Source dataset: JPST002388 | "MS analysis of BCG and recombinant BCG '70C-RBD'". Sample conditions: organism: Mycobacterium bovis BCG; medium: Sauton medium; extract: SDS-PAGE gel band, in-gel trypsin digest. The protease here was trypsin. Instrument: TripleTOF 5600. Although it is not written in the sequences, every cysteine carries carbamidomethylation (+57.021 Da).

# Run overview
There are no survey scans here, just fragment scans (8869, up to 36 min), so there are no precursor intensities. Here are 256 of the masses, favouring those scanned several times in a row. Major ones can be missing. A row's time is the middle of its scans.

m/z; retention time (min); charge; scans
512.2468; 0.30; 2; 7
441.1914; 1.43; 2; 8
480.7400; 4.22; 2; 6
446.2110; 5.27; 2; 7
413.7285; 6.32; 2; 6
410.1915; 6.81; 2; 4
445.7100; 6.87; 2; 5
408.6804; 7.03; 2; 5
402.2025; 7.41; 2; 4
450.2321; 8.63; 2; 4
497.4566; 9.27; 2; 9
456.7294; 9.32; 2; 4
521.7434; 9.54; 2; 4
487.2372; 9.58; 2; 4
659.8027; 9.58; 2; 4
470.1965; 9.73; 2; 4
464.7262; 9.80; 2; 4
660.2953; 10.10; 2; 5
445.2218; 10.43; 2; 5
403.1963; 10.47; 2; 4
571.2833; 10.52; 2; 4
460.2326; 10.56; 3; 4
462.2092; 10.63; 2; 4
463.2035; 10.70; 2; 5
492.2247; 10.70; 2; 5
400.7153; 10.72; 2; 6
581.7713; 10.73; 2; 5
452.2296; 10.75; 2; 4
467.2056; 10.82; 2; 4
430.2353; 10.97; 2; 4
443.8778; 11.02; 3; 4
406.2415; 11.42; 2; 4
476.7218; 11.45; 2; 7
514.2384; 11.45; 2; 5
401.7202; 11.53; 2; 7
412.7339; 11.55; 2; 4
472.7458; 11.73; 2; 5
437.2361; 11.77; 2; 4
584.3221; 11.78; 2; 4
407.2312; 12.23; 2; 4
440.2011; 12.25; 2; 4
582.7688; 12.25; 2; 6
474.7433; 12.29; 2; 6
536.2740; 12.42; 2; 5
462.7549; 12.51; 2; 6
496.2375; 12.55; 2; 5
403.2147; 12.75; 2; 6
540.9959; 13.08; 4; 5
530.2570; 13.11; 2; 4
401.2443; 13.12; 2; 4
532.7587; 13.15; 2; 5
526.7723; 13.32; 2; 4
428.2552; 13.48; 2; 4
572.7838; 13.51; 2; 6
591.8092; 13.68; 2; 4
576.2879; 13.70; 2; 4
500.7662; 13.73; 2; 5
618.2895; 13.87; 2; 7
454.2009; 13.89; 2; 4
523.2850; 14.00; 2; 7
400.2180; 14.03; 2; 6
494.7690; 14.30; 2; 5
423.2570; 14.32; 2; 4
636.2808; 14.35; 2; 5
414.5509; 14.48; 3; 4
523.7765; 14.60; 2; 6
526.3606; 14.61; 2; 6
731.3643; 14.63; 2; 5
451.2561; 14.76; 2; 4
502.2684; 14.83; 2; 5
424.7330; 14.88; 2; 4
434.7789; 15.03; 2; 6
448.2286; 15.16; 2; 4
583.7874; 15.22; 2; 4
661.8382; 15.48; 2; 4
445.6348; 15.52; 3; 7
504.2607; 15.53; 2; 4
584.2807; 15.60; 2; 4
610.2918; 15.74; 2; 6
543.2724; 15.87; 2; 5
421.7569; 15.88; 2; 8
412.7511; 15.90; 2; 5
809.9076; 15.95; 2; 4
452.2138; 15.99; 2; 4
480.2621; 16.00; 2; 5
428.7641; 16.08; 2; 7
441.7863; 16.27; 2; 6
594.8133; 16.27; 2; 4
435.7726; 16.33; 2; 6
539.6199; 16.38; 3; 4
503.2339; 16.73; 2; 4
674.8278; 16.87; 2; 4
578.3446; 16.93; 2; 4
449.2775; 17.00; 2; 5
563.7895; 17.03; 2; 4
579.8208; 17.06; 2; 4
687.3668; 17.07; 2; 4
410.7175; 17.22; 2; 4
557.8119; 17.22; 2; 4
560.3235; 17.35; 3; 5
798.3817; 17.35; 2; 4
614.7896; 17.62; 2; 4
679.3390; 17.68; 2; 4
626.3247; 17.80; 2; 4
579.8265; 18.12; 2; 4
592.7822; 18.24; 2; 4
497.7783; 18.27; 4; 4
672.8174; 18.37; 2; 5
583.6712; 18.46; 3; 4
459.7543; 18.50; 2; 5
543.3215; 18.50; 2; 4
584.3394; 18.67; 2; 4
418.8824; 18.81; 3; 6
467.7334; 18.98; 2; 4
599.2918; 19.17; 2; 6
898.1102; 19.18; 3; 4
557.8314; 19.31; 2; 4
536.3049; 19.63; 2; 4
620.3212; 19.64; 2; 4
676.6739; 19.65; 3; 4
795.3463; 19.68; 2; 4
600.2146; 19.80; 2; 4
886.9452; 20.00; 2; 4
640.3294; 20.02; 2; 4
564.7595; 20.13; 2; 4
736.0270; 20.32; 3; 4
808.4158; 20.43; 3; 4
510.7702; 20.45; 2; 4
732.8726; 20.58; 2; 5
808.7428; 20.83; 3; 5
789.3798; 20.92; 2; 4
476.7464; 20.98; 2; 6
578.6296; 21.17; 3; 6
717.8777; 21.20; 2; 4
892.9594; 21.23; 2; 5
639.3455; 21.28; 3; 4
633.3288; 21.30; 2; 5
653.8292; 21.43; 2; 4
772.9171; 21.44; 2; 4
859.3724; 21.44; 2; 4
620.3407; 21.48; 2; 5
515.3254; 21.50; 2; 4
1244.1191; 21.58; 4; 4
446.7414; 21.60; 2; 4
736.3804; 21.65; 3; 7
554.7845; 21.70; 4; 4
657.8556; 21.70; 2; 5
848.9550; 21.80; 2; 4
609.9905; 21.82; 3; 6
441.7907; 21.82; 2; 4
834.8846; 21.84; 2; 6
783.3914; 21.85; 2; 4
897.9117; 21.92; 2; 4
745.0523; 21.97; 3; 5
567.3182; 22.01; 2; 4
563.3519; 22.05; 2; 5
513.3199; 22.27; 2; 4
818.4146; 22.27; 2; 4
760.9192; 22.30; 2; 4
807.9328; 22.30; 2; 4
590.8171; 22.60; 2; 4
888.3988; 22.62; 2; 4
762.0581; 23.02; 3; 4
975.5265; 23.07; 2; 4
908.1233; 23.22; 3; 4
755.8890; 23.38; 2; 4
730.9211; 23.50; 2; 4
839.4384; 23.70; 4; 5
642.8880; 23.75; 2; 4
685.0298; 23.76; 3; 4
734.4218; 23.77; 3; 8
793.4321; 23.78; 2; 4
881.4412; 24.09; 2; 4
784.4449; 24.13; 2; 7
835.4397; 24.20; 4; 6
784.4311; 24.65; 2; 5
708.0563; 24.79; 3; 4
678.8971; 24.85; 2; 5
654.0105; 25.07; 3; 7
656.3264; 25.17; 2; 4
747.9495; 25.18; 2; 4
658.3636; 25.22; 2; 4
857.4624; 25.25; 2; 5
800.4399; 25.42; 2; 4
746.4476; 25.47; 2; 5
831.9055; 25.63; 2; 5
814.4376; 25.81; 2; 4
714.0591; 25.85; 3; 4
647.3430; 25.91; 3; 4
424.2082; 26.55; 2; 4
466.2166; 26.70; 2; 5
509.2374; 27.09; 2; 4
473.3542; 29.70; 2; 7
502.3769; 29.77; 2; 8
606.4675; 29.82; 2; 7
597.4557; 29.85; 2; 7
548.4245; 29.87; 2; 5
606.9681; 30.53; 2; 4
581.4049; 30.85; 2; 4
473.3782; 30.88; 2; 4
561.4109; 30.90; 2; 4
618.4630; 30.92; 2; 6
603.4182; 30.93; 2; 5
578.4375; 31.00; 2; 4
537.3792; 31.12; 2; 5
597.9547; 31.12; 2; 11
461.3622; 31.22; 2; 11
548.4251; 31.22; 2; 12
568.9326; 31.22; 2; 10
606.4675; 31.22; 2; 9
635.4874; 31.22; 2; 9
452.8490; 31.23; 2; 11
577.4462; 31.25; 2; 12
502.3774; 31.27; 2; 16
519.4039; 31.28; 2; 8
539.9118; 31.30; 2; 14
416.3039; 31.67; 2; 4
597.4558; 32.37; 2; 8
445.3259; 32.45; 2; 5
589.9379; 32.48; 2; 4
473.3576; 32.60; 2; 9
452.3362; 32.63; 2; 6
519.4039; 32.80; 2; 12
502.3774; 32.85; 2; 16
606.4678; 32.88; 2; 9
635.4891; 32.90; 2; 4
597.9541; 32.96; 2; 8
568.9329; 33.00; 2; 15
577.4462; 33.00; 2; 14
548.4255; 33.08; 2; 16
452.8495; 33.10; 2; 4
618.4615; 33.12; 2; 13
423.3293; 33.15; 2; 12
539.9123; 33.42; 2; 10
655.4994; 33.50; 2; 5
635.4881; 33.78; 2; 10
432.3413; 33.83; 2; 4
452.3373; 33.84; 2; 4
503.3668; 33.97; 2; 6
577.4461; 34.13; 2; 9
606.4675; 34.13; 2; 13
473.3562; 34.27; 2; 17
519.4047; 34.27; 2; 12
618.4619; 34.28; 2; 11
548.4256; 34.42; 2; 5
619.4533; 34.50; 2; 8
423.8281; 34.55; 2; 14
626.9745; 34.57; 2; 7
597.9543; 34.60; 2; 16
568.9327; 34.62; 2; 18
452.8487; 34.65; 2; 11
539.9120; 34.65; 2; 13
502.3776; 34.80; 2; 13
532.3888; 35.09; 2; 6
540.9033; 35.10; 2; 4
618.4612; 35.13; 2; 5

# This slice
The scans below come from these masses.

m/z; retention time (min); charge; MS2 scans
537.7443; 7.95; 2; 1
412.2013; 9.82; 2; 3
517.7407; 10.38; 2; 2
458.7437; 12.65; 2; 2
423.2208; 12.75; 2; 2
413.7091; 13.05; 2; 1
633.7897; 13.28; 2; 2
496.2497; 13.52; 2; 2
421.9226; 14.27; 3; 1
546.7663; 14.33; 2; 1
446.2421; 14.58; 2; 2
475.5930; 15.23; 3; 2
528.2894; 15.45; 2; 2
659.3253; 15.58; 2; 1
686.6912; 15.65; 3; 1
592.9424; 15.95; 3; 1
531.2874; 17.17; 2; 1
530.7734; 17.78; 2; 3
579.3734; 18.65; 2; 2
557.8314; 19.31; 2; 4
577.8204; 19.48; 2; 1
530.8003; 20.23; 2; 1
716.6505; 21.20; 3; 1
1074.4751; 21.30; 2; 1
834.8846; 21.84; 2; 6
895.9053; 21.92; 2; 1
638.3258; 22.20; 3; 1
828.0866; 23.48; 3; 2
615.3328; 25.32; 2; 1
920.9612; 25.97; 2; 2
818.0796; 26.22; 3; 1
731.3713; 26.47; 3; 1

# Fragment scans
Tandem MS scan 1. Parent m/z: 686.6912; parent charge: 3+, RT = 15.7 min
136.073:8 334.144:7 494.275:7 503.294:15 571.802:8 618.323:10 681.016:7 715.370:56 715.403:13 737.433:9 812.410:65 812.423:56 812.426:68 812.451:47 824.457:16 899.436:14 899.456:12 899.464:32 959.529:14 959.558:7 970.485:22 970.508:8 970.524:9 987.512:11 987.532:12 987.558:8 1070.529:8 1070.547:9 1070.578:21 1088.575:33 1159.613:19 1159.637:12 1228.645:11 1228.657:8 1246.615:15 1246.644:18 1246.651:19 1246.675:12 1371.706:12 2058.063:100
Annotation: 503.294 [y4], 618.323 [y5 +D], 715.370 [y6 +P], 812.426 [y7 +P], 899.456 [y8 +S], 970.485 [y9 +A], 737.433 [b7], 824.457 [b8 +S], 987.532 [b9 +Y], 494.275 [b9^2+], 1088.575 [b10 +T], 1159.613 [b11 +A], 1246.644 [b12 +S], 970.508 [b9-NH3], 1070.578 [b10-H2O], 571.802 [b11-NH3^2+], 1228.645 [b12-H2O], 959.529 [a9], 681.016 [precursor-NH3^3+], 2058.063 [precursor], 136.073 [Imm-Y]
Peptide: PVSRPVTSYTASPPDNTIR, probability 0.99

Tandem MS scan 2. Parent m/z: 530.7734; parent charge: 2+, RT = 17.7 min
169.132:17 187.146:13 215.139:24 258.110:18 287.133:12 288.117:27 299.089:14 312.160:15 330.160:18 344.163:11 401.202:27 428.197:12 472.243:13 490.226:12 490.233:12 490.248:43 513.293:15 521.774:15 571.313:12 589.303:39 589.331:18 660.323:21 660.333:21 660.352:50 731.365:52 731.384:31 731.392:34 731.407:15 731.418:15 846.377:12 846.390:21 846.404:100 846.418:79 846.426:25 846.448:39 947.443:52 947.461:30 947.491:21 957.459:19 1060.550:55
Annotation: 490.248 [y3 +WER], 589.303 [y4 +V], 660.352 [y5 +A], 731.384 [y6 +A], 846.404 [y7 +D], 947.461 [y8 +T], 215.139 [b2 +LT], 330.160 [b3 +D], 401.202 [b4 +A], 472.243 [b5 +A], 571.313 [b6 +V], 287.133 [y2-NH3], 312.160 [b3-H2O], 187.146 [a2], 521.774 [precursor-H2O^2+], 1060.550 [precursor], 258.110 [int. DAA], 288.117 [int. TDA]
Peptide: LTDAAVWER, probability 0.99

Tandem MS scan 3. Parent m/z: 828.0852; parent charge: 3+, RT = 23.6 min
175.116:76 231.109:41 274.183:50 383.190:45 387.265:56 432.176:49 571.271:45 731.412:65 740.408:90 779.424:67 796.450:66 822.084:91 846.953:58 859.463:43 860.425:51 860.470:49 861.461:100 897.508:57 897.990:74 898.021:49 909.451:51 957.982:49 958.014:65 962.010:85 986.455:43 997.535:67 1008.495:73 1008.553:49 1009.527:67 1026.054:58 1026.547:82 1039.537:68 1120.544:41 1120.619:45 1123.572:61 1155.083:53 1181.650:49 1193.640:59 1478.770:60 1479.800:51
Annotation: 175.116 [y1 +R], 779.424 [y7], 1181.650 [y11], 796.450 [y15^2+], 897.508 [y17^2+ +TT], 962.010 [y18^2+ +E], 997.535 [y19^2+ +A], 1026.054 [y20^2+ +G], 432.176 [b4], 860.470 [y8-H2O], 861.461 [y8-NH3], 986.455 [b10-H2O], 822.084 [precursor-H2O^3+], 1026.547 [y20^2+ M+1]
Peptide: DTNTGAETTLPVTGVFVAIGHEPR, probability 0.90

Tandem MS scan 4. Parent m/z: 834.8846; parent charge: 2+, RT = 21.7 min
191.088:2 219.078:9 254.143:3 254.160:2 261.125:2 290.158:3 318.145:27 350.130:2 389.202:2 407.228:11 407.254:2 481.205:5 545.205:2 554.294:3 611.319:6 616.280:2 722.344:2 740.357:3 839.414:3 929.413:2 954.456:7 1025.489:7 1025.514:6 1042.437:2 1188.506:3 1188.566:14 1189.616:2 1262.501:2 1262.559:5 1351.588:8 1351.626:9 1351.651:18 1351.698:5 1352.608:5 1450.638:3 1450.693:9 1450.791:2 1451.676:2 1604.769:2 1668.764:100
Annotation: 407.228 [y3 +PYK], 554.294 [y4 +F], 611.319 [y5 +G], 740.357 [y6 +E], 839.414 [y7 +V], 954.456 [y8 +D], 1025.489 [y9 +A], 1188.566 [y10 +Y], 1351.626 [y11 +Y], 1450.693 [y12 +V], 219.078 [b2 +M[+15.9949]A], 318.145 [b3 +V], 481.205 [b4 +Y], 929.413 [b8], 1262.559 [b11 +EGF], 722.344 [y6-H2O], 191.088 [a2], 290.158 [a3], 1668.764 [precursor]
Peptide: M[+15.9949]AVYYADVEGFPYK, probability 0.99

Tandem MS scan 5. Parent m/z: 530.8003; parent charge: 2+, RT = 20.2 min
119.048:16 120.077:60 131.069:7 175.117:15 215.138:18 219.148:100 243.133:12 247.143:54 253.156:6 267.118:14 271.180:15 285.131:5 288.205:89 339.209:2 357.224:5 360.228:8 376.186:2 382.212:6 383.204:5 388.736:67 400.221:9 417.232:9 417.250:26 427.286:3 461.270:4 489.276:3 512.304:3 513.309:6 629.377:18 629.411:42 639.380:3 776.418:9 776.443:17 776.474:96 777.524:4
Annotation: no ion series assigned
Peptide: unassigned

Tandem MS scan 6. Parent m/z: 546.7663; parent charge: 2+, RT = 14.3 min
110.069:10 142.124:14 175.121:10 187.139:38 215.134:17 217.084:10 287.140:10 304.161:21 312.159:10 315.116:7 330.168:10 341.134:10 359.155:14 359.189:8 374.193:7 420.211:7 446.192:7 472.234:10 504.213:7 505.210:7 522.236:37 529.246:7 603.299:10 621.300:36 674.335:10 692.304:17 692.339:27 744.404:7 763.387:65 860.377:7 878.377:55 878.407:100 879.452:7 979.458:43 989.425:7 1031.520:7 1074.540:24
Relative to scan 2, this peptide measures about 31.99 Da heavier. Recurring here: that scan's b3 and b5. Moved by the same mass: scan 2's y3 to 522.236, y4 to 621.300, y5 to 692.339, y6 to 763.387, y7 to 878.407.
Annotation: 175.121 [y1 +R], 304.161 [y2 +E], 522.236 [y3 +W[+31.9898]], 621.300 [y4 +V], 692.339 [y5 +A], 763.387 [y6 +A], 878.407 [y7 +D], 979.458 [y8 +T], 330.168 [b3 +LTD], 472.234 [b5 +AA], 287.140 [y2-NH3], 504.213 [y3-H2O], 505.210 [y3-NH3], 603.299 [y4-H2O], 674.335 [y5-H2O], 860.377 [y7-H2O], 312.159 [b3-H2O], 217.084 [int. TD]
Peptide: LTDAAVW[+31.9898]ER, probability 0.90

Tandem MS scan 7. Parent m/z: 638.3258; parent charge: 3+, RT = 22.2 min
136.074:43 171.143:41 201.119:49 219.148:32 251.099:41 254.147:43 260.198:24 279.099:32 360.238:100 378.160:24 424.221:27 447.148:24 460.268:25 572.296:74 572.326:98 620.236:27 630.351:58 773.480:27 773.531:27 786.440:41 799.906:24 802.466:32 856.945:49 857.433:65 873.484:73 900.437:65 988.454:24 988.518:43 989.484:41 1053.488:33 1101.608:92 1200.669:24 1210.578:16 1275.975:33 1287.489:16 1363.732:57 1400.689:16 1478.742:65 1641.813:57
Annotation: 360.238 [y3 +KGR], 572.326 [y5 +PD], 786.440 [y7 +TI], 873.484 [y8 +S], 988.518 [y9 +D], 1101.608 [y10 +L], 1200.669 [y11 +V], 1363.732 [y12 +Y], 1478.742 [y13 +D], 1641.813 [y14 +Y], 856.945 [y15^2+ +A], 900.437 [y16^2+ +S], 254.147 [b3-H2O], 1210.578 [b11-H2O], 279.099 [int. YD], 136.074 [Imm-Y]
Peptide: ISAYDYVLDSTIPDKGR, probability 0.99

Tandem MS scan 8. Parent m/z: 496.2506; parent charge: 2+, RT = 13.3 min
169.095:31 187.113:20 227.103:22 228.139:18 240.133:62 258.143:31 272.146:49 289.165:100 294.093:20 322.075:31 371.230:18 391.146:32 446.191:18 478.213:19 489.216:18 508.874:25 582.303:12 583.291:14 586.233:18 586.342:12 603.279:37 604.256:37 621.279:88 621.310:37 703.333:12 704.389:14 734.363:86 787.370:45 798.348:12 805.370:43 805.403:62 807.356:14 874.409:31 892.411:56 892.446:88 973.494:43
Annotation: 289.165 [y2 +NR], 621.279 [y4 +NW[+31.9898]], 734.363 [y5 +I], 805.403 [y6 +A], 892.411 [y7 +S], 258.143 [b3 +VSA], 371.230 [b4 +I], 703.333 [b6 +NW[+31.9898]], 604.256 [y4-NH3], 874.409 [y7-H2O], 169.095 [b2-H2O], 240.133 [b3-H2O]
Peptide: VSAINW[+31.9898]NR, probability 0.85

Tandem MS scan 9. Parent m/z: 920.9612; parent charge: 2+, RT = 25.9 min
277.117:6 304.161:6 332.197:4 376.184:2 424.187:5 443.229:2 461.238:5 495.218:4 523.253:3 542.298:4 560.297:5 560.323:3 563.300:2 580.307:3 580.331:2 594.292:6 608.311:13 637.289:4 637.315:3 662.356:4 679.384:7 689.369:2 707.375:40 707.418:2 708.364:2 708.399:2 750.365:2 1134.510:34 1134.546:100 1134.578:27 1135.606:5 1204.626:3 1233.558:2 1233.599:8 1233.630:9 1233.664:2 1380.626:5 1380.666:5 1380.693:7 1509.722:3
Annotation: 304.161 [y2 +ER], 637.289 [y5 +FAD], 750.365 [y6 +I], 1134.546 [y10], 1233.599 [y11 +V], 1380.693 [y12 +F], 1509.722 [y13 +E], 332.197 [b3 +LAF], 461.238 [b4 +E], 608.311 [b5 +F], 707.375 [b6 +V], 1204.626 [b11], 443.229 [b4-H2O], 689.369 [b6-H2O], 679.384 [a6], 277.117 [int. FE], 376.184 [int. EFV], 424.187 [int. FEF], 523.253 [int. FEFV]
Peptide: LAFEFVPDTAIFADER, probability 0.90

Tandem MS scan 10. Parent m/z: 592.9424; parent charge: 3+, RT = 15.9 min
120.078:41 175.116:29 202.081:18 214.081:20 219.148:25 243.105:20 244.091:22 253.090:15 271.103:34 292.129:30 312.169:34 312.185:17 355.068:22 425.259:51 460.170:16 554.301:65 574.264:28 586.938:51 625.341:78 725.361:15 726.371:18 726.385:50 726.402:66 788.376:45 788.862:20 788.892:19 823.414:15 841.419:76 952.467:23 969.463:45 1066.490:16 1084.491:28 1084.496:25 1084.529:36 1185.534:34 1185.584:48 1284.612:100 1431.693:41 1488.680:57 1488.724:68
Annotation: 175.116 [y1 +R], 425.259 [y3 +LH], 554.301 [y4 +E], 625.341 [y5 +A], 726.385 [y6 +T], 841.419 [y7 +D], 969.463 [y8 +Q], 1084.496 [y9 +D], 1185.534 [y10 +T], 1284.612 [y11 +V], 1431.693 [y12 +F], 1488.724 [y13 +G], 788.376 [y14^2+ +S], 202.081 [b3 +GGS], 823.414 [y7-H2O], 952.467 [y8-NH3], 1066.490 [y9-H2O], 271.103 [b4-H2O], 574.264 [b7-H2O], 586.938 [precursor-H2O^3+], 244.091 [int. DQ], 292.129 [int. SGF], 120.078 [Imm-F]
Peptide: GGSSGFVTDQDTAELHR, probability 0.99

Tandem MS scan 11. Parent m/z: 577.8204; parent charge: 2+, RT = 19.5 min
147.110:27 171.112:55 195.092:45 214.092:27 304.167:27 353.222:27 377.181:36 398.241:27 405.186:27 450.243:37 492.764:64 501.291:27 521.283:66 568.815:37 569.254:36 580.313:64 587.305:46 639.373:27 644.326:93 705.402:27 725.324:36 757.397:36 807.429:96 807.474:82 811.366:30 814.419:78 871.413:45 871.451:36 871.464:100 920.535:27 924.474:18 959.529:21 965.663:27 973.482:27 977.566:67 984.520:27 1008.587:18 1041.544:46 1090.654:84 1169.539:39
Annotation: 147.110 [y1 +K], 450.243 [y4 +M[+15.9949]GV], 587.305 [y5 +H], 644.326 [y6 +G], 757.397 [y7 +L], 814.419 [y8 +G], 871.451 [y9 +G], 984.520 [y10 +L], 492.764 [y10^2+], 1041.544 [y11 +G], 521.283 [y11^2+], 171.112 [b2 +IG], 398.241 [b5 +LGG], 705.402 [b8 +LGH], 580.313 [y6-CH4SO], 568.815 [precursor-H2O^2+]
Peptide: IGLGGLGHM[+15.9949]GVK, probability 0.99

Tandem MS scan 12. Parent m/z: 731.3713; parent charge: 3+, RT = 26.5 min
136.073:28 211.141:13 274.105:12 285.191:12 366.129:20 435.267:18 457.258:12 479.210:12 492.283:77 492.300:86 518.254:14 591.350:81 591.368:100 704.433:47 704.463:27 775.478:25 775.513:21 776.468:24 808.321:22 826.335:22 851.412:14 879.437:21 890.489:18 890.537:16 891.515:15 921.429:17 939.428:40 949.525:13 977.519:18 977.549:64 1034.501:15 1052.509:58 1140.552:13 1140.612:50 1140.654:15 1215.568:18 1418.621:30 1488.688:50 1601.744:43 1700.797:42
Annotation: 435.267 [y3 +FLR], 492.300 [y4 +G], 591.368 [y5 +V], 704.433 [y6 +I], 775.478 [y7 +A], 977.549 [y9 +SD], 1140.612 [y10 +Y], 826.335 [b8], 939.428 [b9 +L], 1052.509 [b10 +L], 1215.568 [b11 +Y], 1488.688 [b14 +SDA], 1601.744 [b15 +I], 1700.797 [b16 +V], 808.321 [b8-H2O], 921.429 [b9-H2O], 1034.501 [b10-H2O], 274.105 [int. SDA], 366.129 [int. YSD], 479.210 [int. LYSD], 136.073 [Imm-Y]
Peptide: GATYGM[+15.9949]TQLLYSDAIVGFLR, probability 0.90

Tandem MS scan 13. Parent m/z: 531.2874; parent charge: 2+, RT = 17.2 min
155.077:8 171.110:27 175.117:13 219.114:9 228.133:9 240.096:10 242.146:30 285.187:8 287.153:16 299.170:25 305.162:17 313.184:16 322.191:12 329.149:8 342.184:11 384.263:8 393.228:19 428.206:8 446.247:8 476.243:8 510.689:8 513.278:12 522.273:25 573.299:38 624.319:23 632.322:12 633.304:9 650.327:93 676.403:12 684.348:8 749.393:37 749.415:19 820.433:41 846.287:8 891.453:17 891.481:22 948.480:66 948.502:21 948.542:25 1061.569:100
Annotation: 175.117 [y1 +R], 322.191 [y2 +F], 393.228 [y3 +A], 522.273 [y4 +E], 650.327 [y5 +Q], 749.393 [y6 +V], 820.433 [y7 +A], 891.481 [y8 +A], 948.480 [y9 +G], 171.110 [b2 +IG], 242.146 [b3 +A], 313.184 [b4 +A], 305.162 [y2-NH3], 632.322 [y5-H2O], 633.304 [y5-NH3], 1061.569 [precursor], 219.114 [int. AF], 228.133 [int. VQ], 299.170 [int. AVQ], 329.149 [int. QEA]
Peptide: IGAAVQEAFR, probability 0.99

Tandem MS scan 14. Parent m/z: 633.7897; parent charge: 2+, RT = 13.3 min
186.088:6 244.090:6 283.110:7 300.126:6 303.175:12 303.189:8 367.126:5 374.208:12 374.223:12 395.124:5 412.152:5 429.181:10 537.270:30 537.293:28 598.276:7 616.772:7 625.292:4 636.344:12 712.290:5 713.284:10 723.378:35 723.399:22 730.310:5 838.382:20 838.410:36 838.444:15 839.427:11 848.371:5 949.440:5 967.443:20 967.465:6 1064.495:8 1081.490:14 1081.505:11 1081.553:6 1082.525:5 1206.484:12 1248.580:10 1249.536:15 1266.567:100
Annotation: 303.175 [y3 +GAR], 374.208 [y4 +A], 537.270 [y5 +Y], 636.344 [y6 +V], 723.378 [y7 +S], 838.410 [y8 +D], 967.443 [y9 +E], 1081.490 [y10 +N], 598.276 [y11^2+ +N], 186.088 [b2 +AN], 300.126 [b3 +N], 429.181 [b4 +E], 730.310 [b7 +DSV], 949.440 [y9-H2O], 412.152 [b4-NH3], 712.290 [b7-H2O], 713.284 [b7-NH3], 1266.567 [precursor]
Peptide: ANNEDSVYAGAR, probability 0.99

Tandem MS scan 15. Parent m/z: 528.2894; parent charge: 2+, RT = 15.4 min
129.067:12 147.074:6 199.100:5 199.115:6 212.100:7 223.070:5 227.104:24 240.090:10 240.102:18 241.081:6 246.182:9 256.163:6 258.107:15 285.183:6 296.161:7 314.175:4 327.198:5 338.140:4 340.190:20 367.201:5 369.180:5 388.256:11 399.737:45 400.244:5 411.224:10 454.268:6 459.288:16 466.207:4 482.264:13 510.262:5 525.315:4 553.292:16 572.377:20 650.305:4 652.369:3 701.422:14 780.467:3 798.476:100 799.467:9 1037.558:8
Annotation: 246.182 [y2 +VK], 388.256 [y4 +AA], 459.288 [y5 +A], 572.377 [y6 +L], 701.422 [y7 +E], 798.476 [y8 +P], 399.737 [y8^2+], 258.107 [b2 +EQ], 780.467 [y8-H2O], 240.102 [b2-H2O], 241.081 [b2-NH3], 338.140 [b3-NH3], 650.305 [b6-H2O], 227.104 [int. PE], 340.190 [int. PEL], 411.224 [int. PELA], 482.264 [int. PELAA]
Peptide: EQPELAAAVK, probability 0.99

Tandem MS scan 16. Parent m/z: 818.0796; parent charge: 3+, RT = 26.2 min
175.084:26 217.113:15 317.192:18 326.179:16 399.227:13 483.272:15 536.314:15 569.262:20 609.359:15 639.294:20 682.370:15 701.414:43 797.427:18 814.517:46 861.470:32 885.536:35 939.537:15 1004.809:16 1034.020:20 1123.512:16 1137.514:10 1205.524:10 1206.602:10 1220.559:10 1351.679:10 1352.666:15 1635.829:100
Annotation: no ion series assigned
Peptide: unidentified

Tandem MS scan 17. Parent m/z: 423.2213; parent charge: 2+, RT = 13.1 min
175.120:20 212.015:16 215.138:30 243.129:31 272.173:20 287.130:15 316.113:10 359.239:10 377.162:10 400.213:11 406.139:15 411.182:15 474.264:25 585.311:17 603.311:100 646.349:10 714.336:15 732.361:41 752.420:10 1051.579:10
Annotation: 175.120 [y1 +R], 474.264 [y4 +GIE], 603.311 [y5 +E], 732.361 [y6 +E], 243.129 [b2 +LE], 287.130 [y2-NH3], 400.213 [y3-NH3], 714.336 [y6-H2O], 411.182 [b4-H2O], 215.138 [a2], 316.113 [int. EEG]
Peptide: LEEGIER, probability 0.98

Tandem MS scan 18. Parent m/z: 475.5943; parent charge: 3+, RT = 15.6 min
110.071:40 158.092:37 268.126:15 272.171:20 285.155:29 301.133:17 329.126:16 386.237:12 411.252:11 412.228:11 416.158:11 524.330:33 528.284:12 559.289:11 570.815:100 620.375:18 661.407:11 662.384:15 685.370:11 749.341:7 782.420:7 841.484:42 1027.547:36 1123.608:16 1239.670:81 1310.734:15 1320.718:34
Annotation: 272.171 [y2 +PR], 841.484 [y6], 1027.547 [y8 +AD], 570.815 [y9^2+ +L], 1310.734 [y11 +AV], 285.155 [b3 +NAV], 411.252 [y3-NH3], 524.330 [y4-NH3], 1123.608 [y9-NH3], 268.126 [b3-NH3], 158.092 [a2], 416.158 [int. DYH], 110.071 [Imm-H]
Peptide: NAVLADYHIRPR, probability 0.90

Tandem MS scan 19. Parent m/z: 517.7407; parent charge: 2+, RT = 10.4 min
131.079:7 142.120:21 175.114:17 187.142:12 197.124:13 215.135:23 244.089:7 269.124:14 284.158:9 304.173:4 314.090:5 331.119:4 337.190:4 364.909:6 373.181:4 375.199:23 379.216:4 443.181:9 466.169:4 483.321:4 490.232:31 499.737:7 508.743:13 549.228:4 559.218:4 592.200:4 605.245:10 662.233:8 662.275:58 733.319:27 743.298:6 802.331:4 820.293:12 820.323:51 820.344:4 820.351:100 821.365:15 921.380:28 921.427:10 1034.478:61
Annotation: 375.199 [y3 +AER], 490.232 [y4 +D], 605.245 [y5 +D], 662.275 [y6 +G], 733.319 [y7 +A], 820.344 [y8 +S], 921.380 [y9 +T], 215.135 [b2 +LT], 802.331 [y8-H2O], 284.158 [b3-H2O], 187.142 [a2], 508.743 [precursor-H2O^2+], 1034.478 [precursor]
Peptide: LTSAGDDAER, probability 0.99

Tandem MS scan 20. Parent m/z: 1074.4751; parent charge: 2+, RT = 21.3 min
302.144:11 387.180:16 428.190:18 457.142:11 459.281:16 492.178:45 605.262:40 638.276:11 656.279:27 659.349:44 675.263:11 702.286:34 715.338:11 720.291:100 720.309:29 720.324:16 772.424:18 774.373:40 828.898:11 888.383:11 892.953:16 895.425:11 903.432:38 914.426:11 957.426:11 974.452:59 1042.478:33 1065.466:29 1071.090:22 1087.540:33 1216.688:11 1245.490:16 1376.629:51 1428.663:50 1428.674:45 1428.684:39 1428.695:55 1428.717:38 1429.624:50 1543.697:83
Annotation: 659.349 [y6], 774.373 [y7 +D], 974.452 [y9 +AE], 1087.540 [y10 +L], 1428.663 [y13 +PDE], 1543.697 [y14 +D], 828.898 [y15^2+ +L], 492.178 [b5], 605.262 [b6 +L], 720.291 [b7 +D], 957.426 [y9-NH3], 702.286 [b7-H2O], 1042.478 [precursor-CH4SO^2+], 1065.466 [precursor-H2O^2+]
Peptide: M[+15.9949]ASGELDPDELAEDEANGLR, probability 0.90

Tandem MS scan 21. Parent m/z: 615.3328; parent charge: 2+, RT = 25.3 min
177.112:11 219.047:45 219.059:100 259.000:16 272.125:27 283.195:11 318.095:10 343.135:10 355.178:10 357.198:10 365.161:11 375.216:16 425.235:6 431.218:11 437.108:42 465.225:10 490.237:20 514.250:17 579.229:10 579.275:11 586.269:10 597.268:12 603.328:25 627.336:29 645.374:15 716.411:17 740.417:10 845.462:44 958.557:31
Annotation: 603.328 [y5], 716.411 [y6 +L], 845.462 [y7 +E], 958.557 [y8 +L], 272.125 [b3 +GDV], 514.250 [b5 +LE], 627.336 [b6 +L], 740.417 [b7 +I]
Peptide: GDVLELIDDIK, probability 0.99

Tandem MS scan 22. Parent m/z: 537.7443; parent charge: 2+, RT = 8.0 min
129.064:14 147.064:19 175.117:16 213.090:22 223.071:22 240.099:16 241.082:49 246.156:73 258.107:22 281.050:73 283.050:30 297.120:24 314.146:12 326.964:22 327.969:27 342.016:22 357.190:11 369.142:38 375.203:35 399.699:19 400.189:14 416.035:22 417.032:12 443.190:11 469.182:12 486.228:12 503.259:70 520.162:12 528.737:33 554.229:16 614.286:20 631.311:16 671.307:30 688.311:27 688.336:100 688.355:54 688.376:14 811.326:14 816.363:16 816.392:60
Annotation: 175.117 [y1 +R], 246.156 [y2 +A], 375.203 [y3 +E], 503.259 [y4 +Q], 631.311 [y5 +Q], 688.336 [y6 +G], 816.392 [y7 +Q], 357.190 [y3-H2O], 486.228 [y4-NH3], 614.286 [y5-NH3], 671.307 [y6-NH3], 399.699 [y7-H2O^2+], 400.189 [y7-NH3^2+], 241.082 [b2-H2O], 369.142 [b3-H2O], 554.229 [b5-H2O], 811.326 [b7-H2O], 528.737 [precursor-H2O^2+], 240.099 [int. EQ-H2O], 258.107 [int. EQ], 314.146 [int. QGQ], 443.190 [int. EQGQ]
Peptide: EEQGQQEAR, probability 0.99

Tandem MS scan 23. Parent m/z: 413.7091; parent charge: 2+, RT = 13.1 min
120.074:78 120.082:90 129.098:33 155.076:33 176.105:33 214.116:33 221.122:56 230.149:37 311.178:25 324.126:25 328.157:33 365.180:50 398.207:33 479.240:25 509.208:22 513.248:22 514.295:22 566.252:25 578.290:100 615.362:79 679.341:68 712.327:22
Annotation: 365.180 [y3 +AM[+15.9949]K], 578.290 [y5 +VN], 679.341 [y6 +T], 230.149 [y2-CH4SO], 514.295 [y5-CH4SO], 120.082 [Imm-F]
Peptide: FTVNAM[+15.9949]K, probability 0.95

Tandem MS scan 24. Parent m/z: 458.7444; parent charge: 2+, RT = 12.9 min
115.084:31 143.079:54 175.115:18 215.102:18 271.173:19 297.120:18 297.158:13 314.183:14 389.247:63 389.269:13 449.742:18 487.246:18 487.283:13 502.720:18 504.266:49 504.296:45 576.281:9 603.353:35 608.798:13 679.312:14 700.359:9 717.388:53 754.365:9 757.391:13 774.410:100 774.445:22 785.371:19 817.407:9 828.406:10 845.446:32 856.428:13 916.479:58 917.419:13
Annotation: 389.247 [y3 +TLR], 603.353 [y5 +VD], 717.388 [y6 +N], 774.410 [y7 +G], 845.446 [y8 +A], 143.079 [b2 +AA], 271.173 [y2-NH3], 487.246 [y4-NH3], 700.359 [y6-NH3], 757.391 [y7-NH3], 828.406 [y8-NH3], 297.120 [b4-NH3], 449.742 [precursor-H2O^2+], 916.479 [precursor], 215.102 [int. VD]
Peptide: AAGNVDTLR, probability 0.99

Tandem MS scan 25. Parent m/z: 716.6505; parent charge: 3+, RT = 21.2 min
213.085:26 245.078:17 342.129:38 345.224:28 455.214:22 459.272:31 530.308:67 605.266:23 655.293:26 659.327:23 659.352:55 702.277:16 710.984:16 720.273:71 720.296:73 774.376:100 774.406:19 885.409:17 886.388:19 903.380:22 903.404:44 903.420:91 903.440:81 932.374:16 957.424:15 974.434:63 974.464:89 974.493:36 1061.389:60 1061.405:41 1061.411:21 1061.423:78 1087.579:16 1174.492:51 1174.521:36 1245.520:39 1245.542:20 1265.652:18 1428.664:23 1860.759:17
Same neutral mass as scan 20, in a different charge state and at about the same time. The peaks in common include that scan's b6, b7, y6, y7, y9 and y13.
Annotation: 345.224 [y3 +GLR], 459.272 [y4 +N], 530.308 [y5 +A], 659.352 [y6 +E], 774.376 [y7 +D], 903.420 [y8 +E], 974.464 [y9 +A], 1428.664 [y13], 605.266 [b6], 720.296 [b7 +D], 932.374 [b9 +PD], 1061.411 [b10 +E], 1174.492 [b11 +L], 1245.520 [b12 +A], 1860.759 [b18], 885.409 [y8-H2O], 886.388 [y8-NH3], 957.424 [y9-NH3], 702.277 [b7-H2O], 710.984 [precursor-NH3^3+], 245.078 [int. DE], 455.214 [int. ELDP]
Peptide: M[+15.9949]ASGELDPDELAEDEANGLR, probability 0.99

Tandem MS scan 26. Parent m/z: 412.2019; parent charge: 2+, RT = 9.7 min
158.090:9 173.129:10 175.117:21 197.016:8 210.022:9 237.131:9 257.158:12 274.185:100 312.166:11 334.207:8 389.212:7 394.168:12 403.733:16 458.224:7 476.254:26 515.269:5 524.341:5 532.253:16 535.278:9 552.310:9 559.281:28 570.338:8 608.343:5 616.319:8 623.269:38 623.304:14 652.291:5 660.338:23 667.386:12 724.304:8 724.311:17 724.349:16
Annotation: 175.117 [y1 +R], 274.185 [y2 +V], 389.212 [y3 +D], 476.254 [y4 +S], 158.090 [y1-NH3], 257.158 [y2-NH3], 559.281 [y5-CH4SO], 173.129 [a2]
Peptide: VTM[+15.9949]SDVR, probability 0.98

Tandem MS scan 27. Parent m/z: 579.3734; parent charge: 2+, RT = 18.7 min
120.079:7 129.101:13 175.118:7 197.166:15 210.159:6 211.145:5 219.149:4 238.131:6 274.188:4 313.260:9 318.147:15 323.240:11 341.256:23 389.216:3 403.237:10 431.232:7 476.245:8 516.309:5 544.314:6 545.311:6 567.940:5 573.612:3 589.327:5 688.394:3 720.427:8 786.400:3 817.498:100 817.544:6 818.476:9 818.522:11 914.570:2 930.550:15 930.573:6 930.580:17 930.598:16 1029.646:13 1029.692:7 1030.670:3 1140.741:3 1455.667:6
Annotation: 175.118 [y1 +R], 274.188 [y2 +V], 817.498 [y7], 930.580 [y8 +L], 1029.646 [y9 +V], 341.256 [b3 +KVL], 210.159 [b2-H2O], 211.145 [b2-NH3], 323.240 [b3-H2O], 313.260 [a3], 318.147 [int. PGY], 431.232 [int. LPGY], 544.314 [int. PGYIL]
Peptide: KVLPGYILVR, probability 0.99

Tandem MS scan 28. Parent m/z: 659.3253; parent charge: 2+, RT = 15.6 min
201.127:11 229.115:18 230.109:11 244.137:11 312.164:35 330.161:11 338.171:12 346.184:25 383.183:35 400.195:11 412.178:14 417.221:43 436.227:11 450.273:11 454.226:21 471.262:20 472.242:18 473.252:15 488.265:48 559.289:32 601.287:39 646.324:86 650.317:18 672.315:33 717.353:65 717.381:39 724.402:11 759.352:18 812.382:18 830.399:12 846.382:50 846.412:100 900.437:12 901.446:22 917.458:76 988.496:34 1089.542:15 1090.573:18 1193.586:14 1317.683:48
Annotation: 346.184 [y3 +NGR], 417.221 [y4 +A], 488.265 [y5 +A], 559.289 [y6 +A], 646.324 [y7 +S], 717.353 [y8 +A], 846.412 [y9 +E], 917.458 [y10 +A], 988.496 [y11 +A], 1089.542 [y12 +T], 229.115 [b2 +DL], 330.161 [b3 +T], 472.242 [b5 +AA], 601.287 [b6 +E], 672.315 [b7 +A], 759.352 [b8 +S], 830.399 [b9 +A], 400.195 [y4-NH3], 454.226 [b5-H2O], 812.382 [b9-H2O], 201.127 [a2], 650.317 [precursor-H2O^2+]
Peptide: DLTAAEASAAANGR, probability 0.99

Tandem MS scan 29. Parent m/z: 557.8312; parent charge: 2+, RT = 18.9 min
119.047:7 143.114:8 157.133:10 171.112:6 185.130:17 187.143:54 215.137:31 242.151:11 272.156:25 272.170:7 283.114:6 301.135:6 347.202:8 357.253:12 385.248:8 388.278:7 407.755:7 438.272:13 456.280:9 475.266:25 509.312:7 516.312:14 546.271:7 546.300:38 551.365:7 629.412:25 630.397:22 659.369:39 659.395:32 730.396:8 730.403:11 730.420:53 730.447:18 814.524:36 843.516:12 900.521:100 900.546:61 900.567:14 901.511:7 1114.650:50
Annotation: 347.202 [y3 +ATR], 475.266 [y4 +Q], 546.300 [y5 +A], 659.395 [y6 +L], 730.420 [y7 +A], 843.516 [y8 +L], 900.521 [y9 +G], 215.137 [b2 +TI], 272.156 [b3 +G], 385.248 [b4 +L], 456.280 [b5 +A], 438.272 [b5-H2O], 551.365 [b6-H2O], 187.143 [a2], 1114.650 [precursor], 157.133 [int. LA-CO], 171.112 [int. IG], 185.130 [int. LA], 242.151 [int. GLA]
Peptide: TIGLALAQATR, probability 0.99

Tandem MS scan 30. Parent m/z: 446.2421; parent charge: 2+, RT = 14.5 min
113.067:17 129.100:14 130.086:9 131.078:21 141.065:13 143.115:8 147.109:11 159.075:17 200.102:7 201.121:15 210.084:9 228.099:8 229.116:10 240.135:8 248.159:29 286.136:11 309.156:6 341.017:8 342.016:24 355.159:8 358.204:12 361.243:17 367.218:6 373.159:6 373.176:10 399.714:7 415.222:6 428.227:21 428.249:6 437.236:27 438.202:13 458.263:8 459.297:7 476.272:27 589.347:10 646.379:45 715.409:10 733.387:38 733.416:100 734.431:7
Annotation: 248.159 [y2 +TK], 361.243 [y3 +L], 476.272 [y4 +D], 589.347 [y5 +I], 646.379 [y6 +G], 733.416 [y7 +S], 159.075 [b2 +GT], 129.100 [y1-H2O], 130.086 [y1-NH3], 458.263 [y4-H2O], 715.409 [y7-H2O], 358.204 [y7-H2O^2+], 141.065 [b2-H2O], 228.099 [b3-H2O], 437.236 [precursor-H2O^2+], 201.121 [int. ID-CO], 229.116 [int. ID]
Peptide: GTSGIDLTK, probability 0.99

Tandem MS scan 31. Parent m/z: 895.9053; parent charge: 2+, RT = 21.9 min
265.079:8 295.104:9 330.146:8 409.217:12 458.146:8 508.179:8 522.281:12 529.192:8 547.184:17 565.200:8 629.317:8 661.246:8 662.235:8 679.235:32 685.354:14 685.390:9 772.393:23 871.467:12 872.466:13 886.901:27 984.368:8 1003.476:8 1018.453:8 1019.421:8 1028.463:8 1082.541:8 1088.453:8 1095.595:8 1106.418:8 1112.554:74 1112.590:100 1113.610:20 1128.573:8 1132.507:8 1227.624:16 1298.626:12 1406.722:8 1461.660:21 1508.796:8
Annotation: 409.217 [y3 +FSR], 685.354 [y5 +YL], 772.393 [y6 +S], 871.467 [y7 +V], 1112.590 [y10 +PGS], 1227.624 [y11 +D], 1298.626 [y12 +A], 1461.660 [y13 +M[+31.9898]], 330.146 [b4], 679.235 [b7 +M[+31.9898]AD], 1019.421 [b11], 547.184 [b6-NH3], 886.901 [precursor-H2O^2+], 872.466 [y7 M+1]
Peptide: NGGTM[+31.9898]ADPGSVSYLFSR, probability 0.90

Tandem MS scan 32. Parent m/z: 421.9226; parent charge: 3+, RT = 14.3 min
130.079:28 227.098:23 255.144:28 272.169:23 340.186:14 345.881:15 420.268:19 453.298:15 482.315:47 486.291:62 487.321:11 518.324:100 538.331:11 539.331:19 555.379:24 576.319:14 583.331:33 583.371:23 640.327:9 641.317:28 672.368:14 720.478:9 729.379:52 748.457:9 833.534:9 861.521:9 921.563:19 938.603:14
Annotation: 420.268 [y7^2+], 938.603 [y8 +V], 518.324 [y9^2+ +P], 538.331 [y5-NH3], 921.563 [y8-NH3]
Peptide: VEPVQRPAVIR, probability 0.80

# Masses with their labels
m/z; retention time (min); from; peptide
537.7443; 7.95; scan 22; EEQGQQEAR
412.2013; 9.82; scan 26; VTM[+15.9949]SDVR
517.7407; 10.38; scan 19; LTSAGDDAER
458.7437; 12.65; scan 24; AAGNVDTLR
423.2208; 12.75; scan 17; LEEGIER
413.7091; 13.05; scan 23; FTVNAM[+15.9949]K
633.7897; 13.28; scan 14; ANNEDSVYAGAR
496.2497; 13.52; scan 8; VSAINW[+31.9898]NR
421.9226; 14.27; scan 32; VEPVQRPAVIR (uncertain)
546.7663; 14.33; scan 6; LTDAAVW[+31.9898]ER
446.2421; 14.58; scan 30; GTSGIDLTK
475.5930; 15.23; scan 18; NAVLADYHIRPR
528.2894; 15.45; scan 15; EQPELAAAVK
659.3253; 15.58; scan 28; DLTAAEASAAANGR
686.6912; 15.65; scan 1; PVSRPVTSYTASPPDNTIR
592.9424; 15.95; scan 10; GGSSGFVTDQDTAELHR
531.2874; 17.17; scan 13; IGAAVQEAFR
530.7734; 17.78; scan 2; LTDAAVWER
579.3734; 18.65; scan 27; KVLPGYILVR
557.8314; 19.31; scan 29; TIGLALAQATR
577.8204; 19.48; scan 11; IGLGGLGHM[+15.9949]GVK
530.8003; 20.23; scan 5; unknown
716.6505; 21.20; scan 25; M[+15.9949]ASGELDPDELAEDEANGLR
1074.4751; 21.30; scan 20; M[+15.9949]ASGELDPDELAEDEANGLR
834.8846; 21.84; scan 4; M[+15.9949]AVYYADVEGFPYK
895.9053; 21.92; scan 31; NGGTM[+31.9898]ADPGSVSYLFSR
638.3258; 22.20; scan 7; ISAYDYVLDSTIPDKGR
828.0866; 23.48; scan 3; DTNTGAETTLPVTGVFVAIGHEPR
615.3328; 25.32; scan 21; GDVLELIDDIK
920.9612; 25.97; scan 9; LAFEFVPDTAIFADER
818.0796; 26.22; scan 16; unknown
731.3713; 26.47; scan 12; GATYGM[+15.9949]TQLLYSDAIVGFLR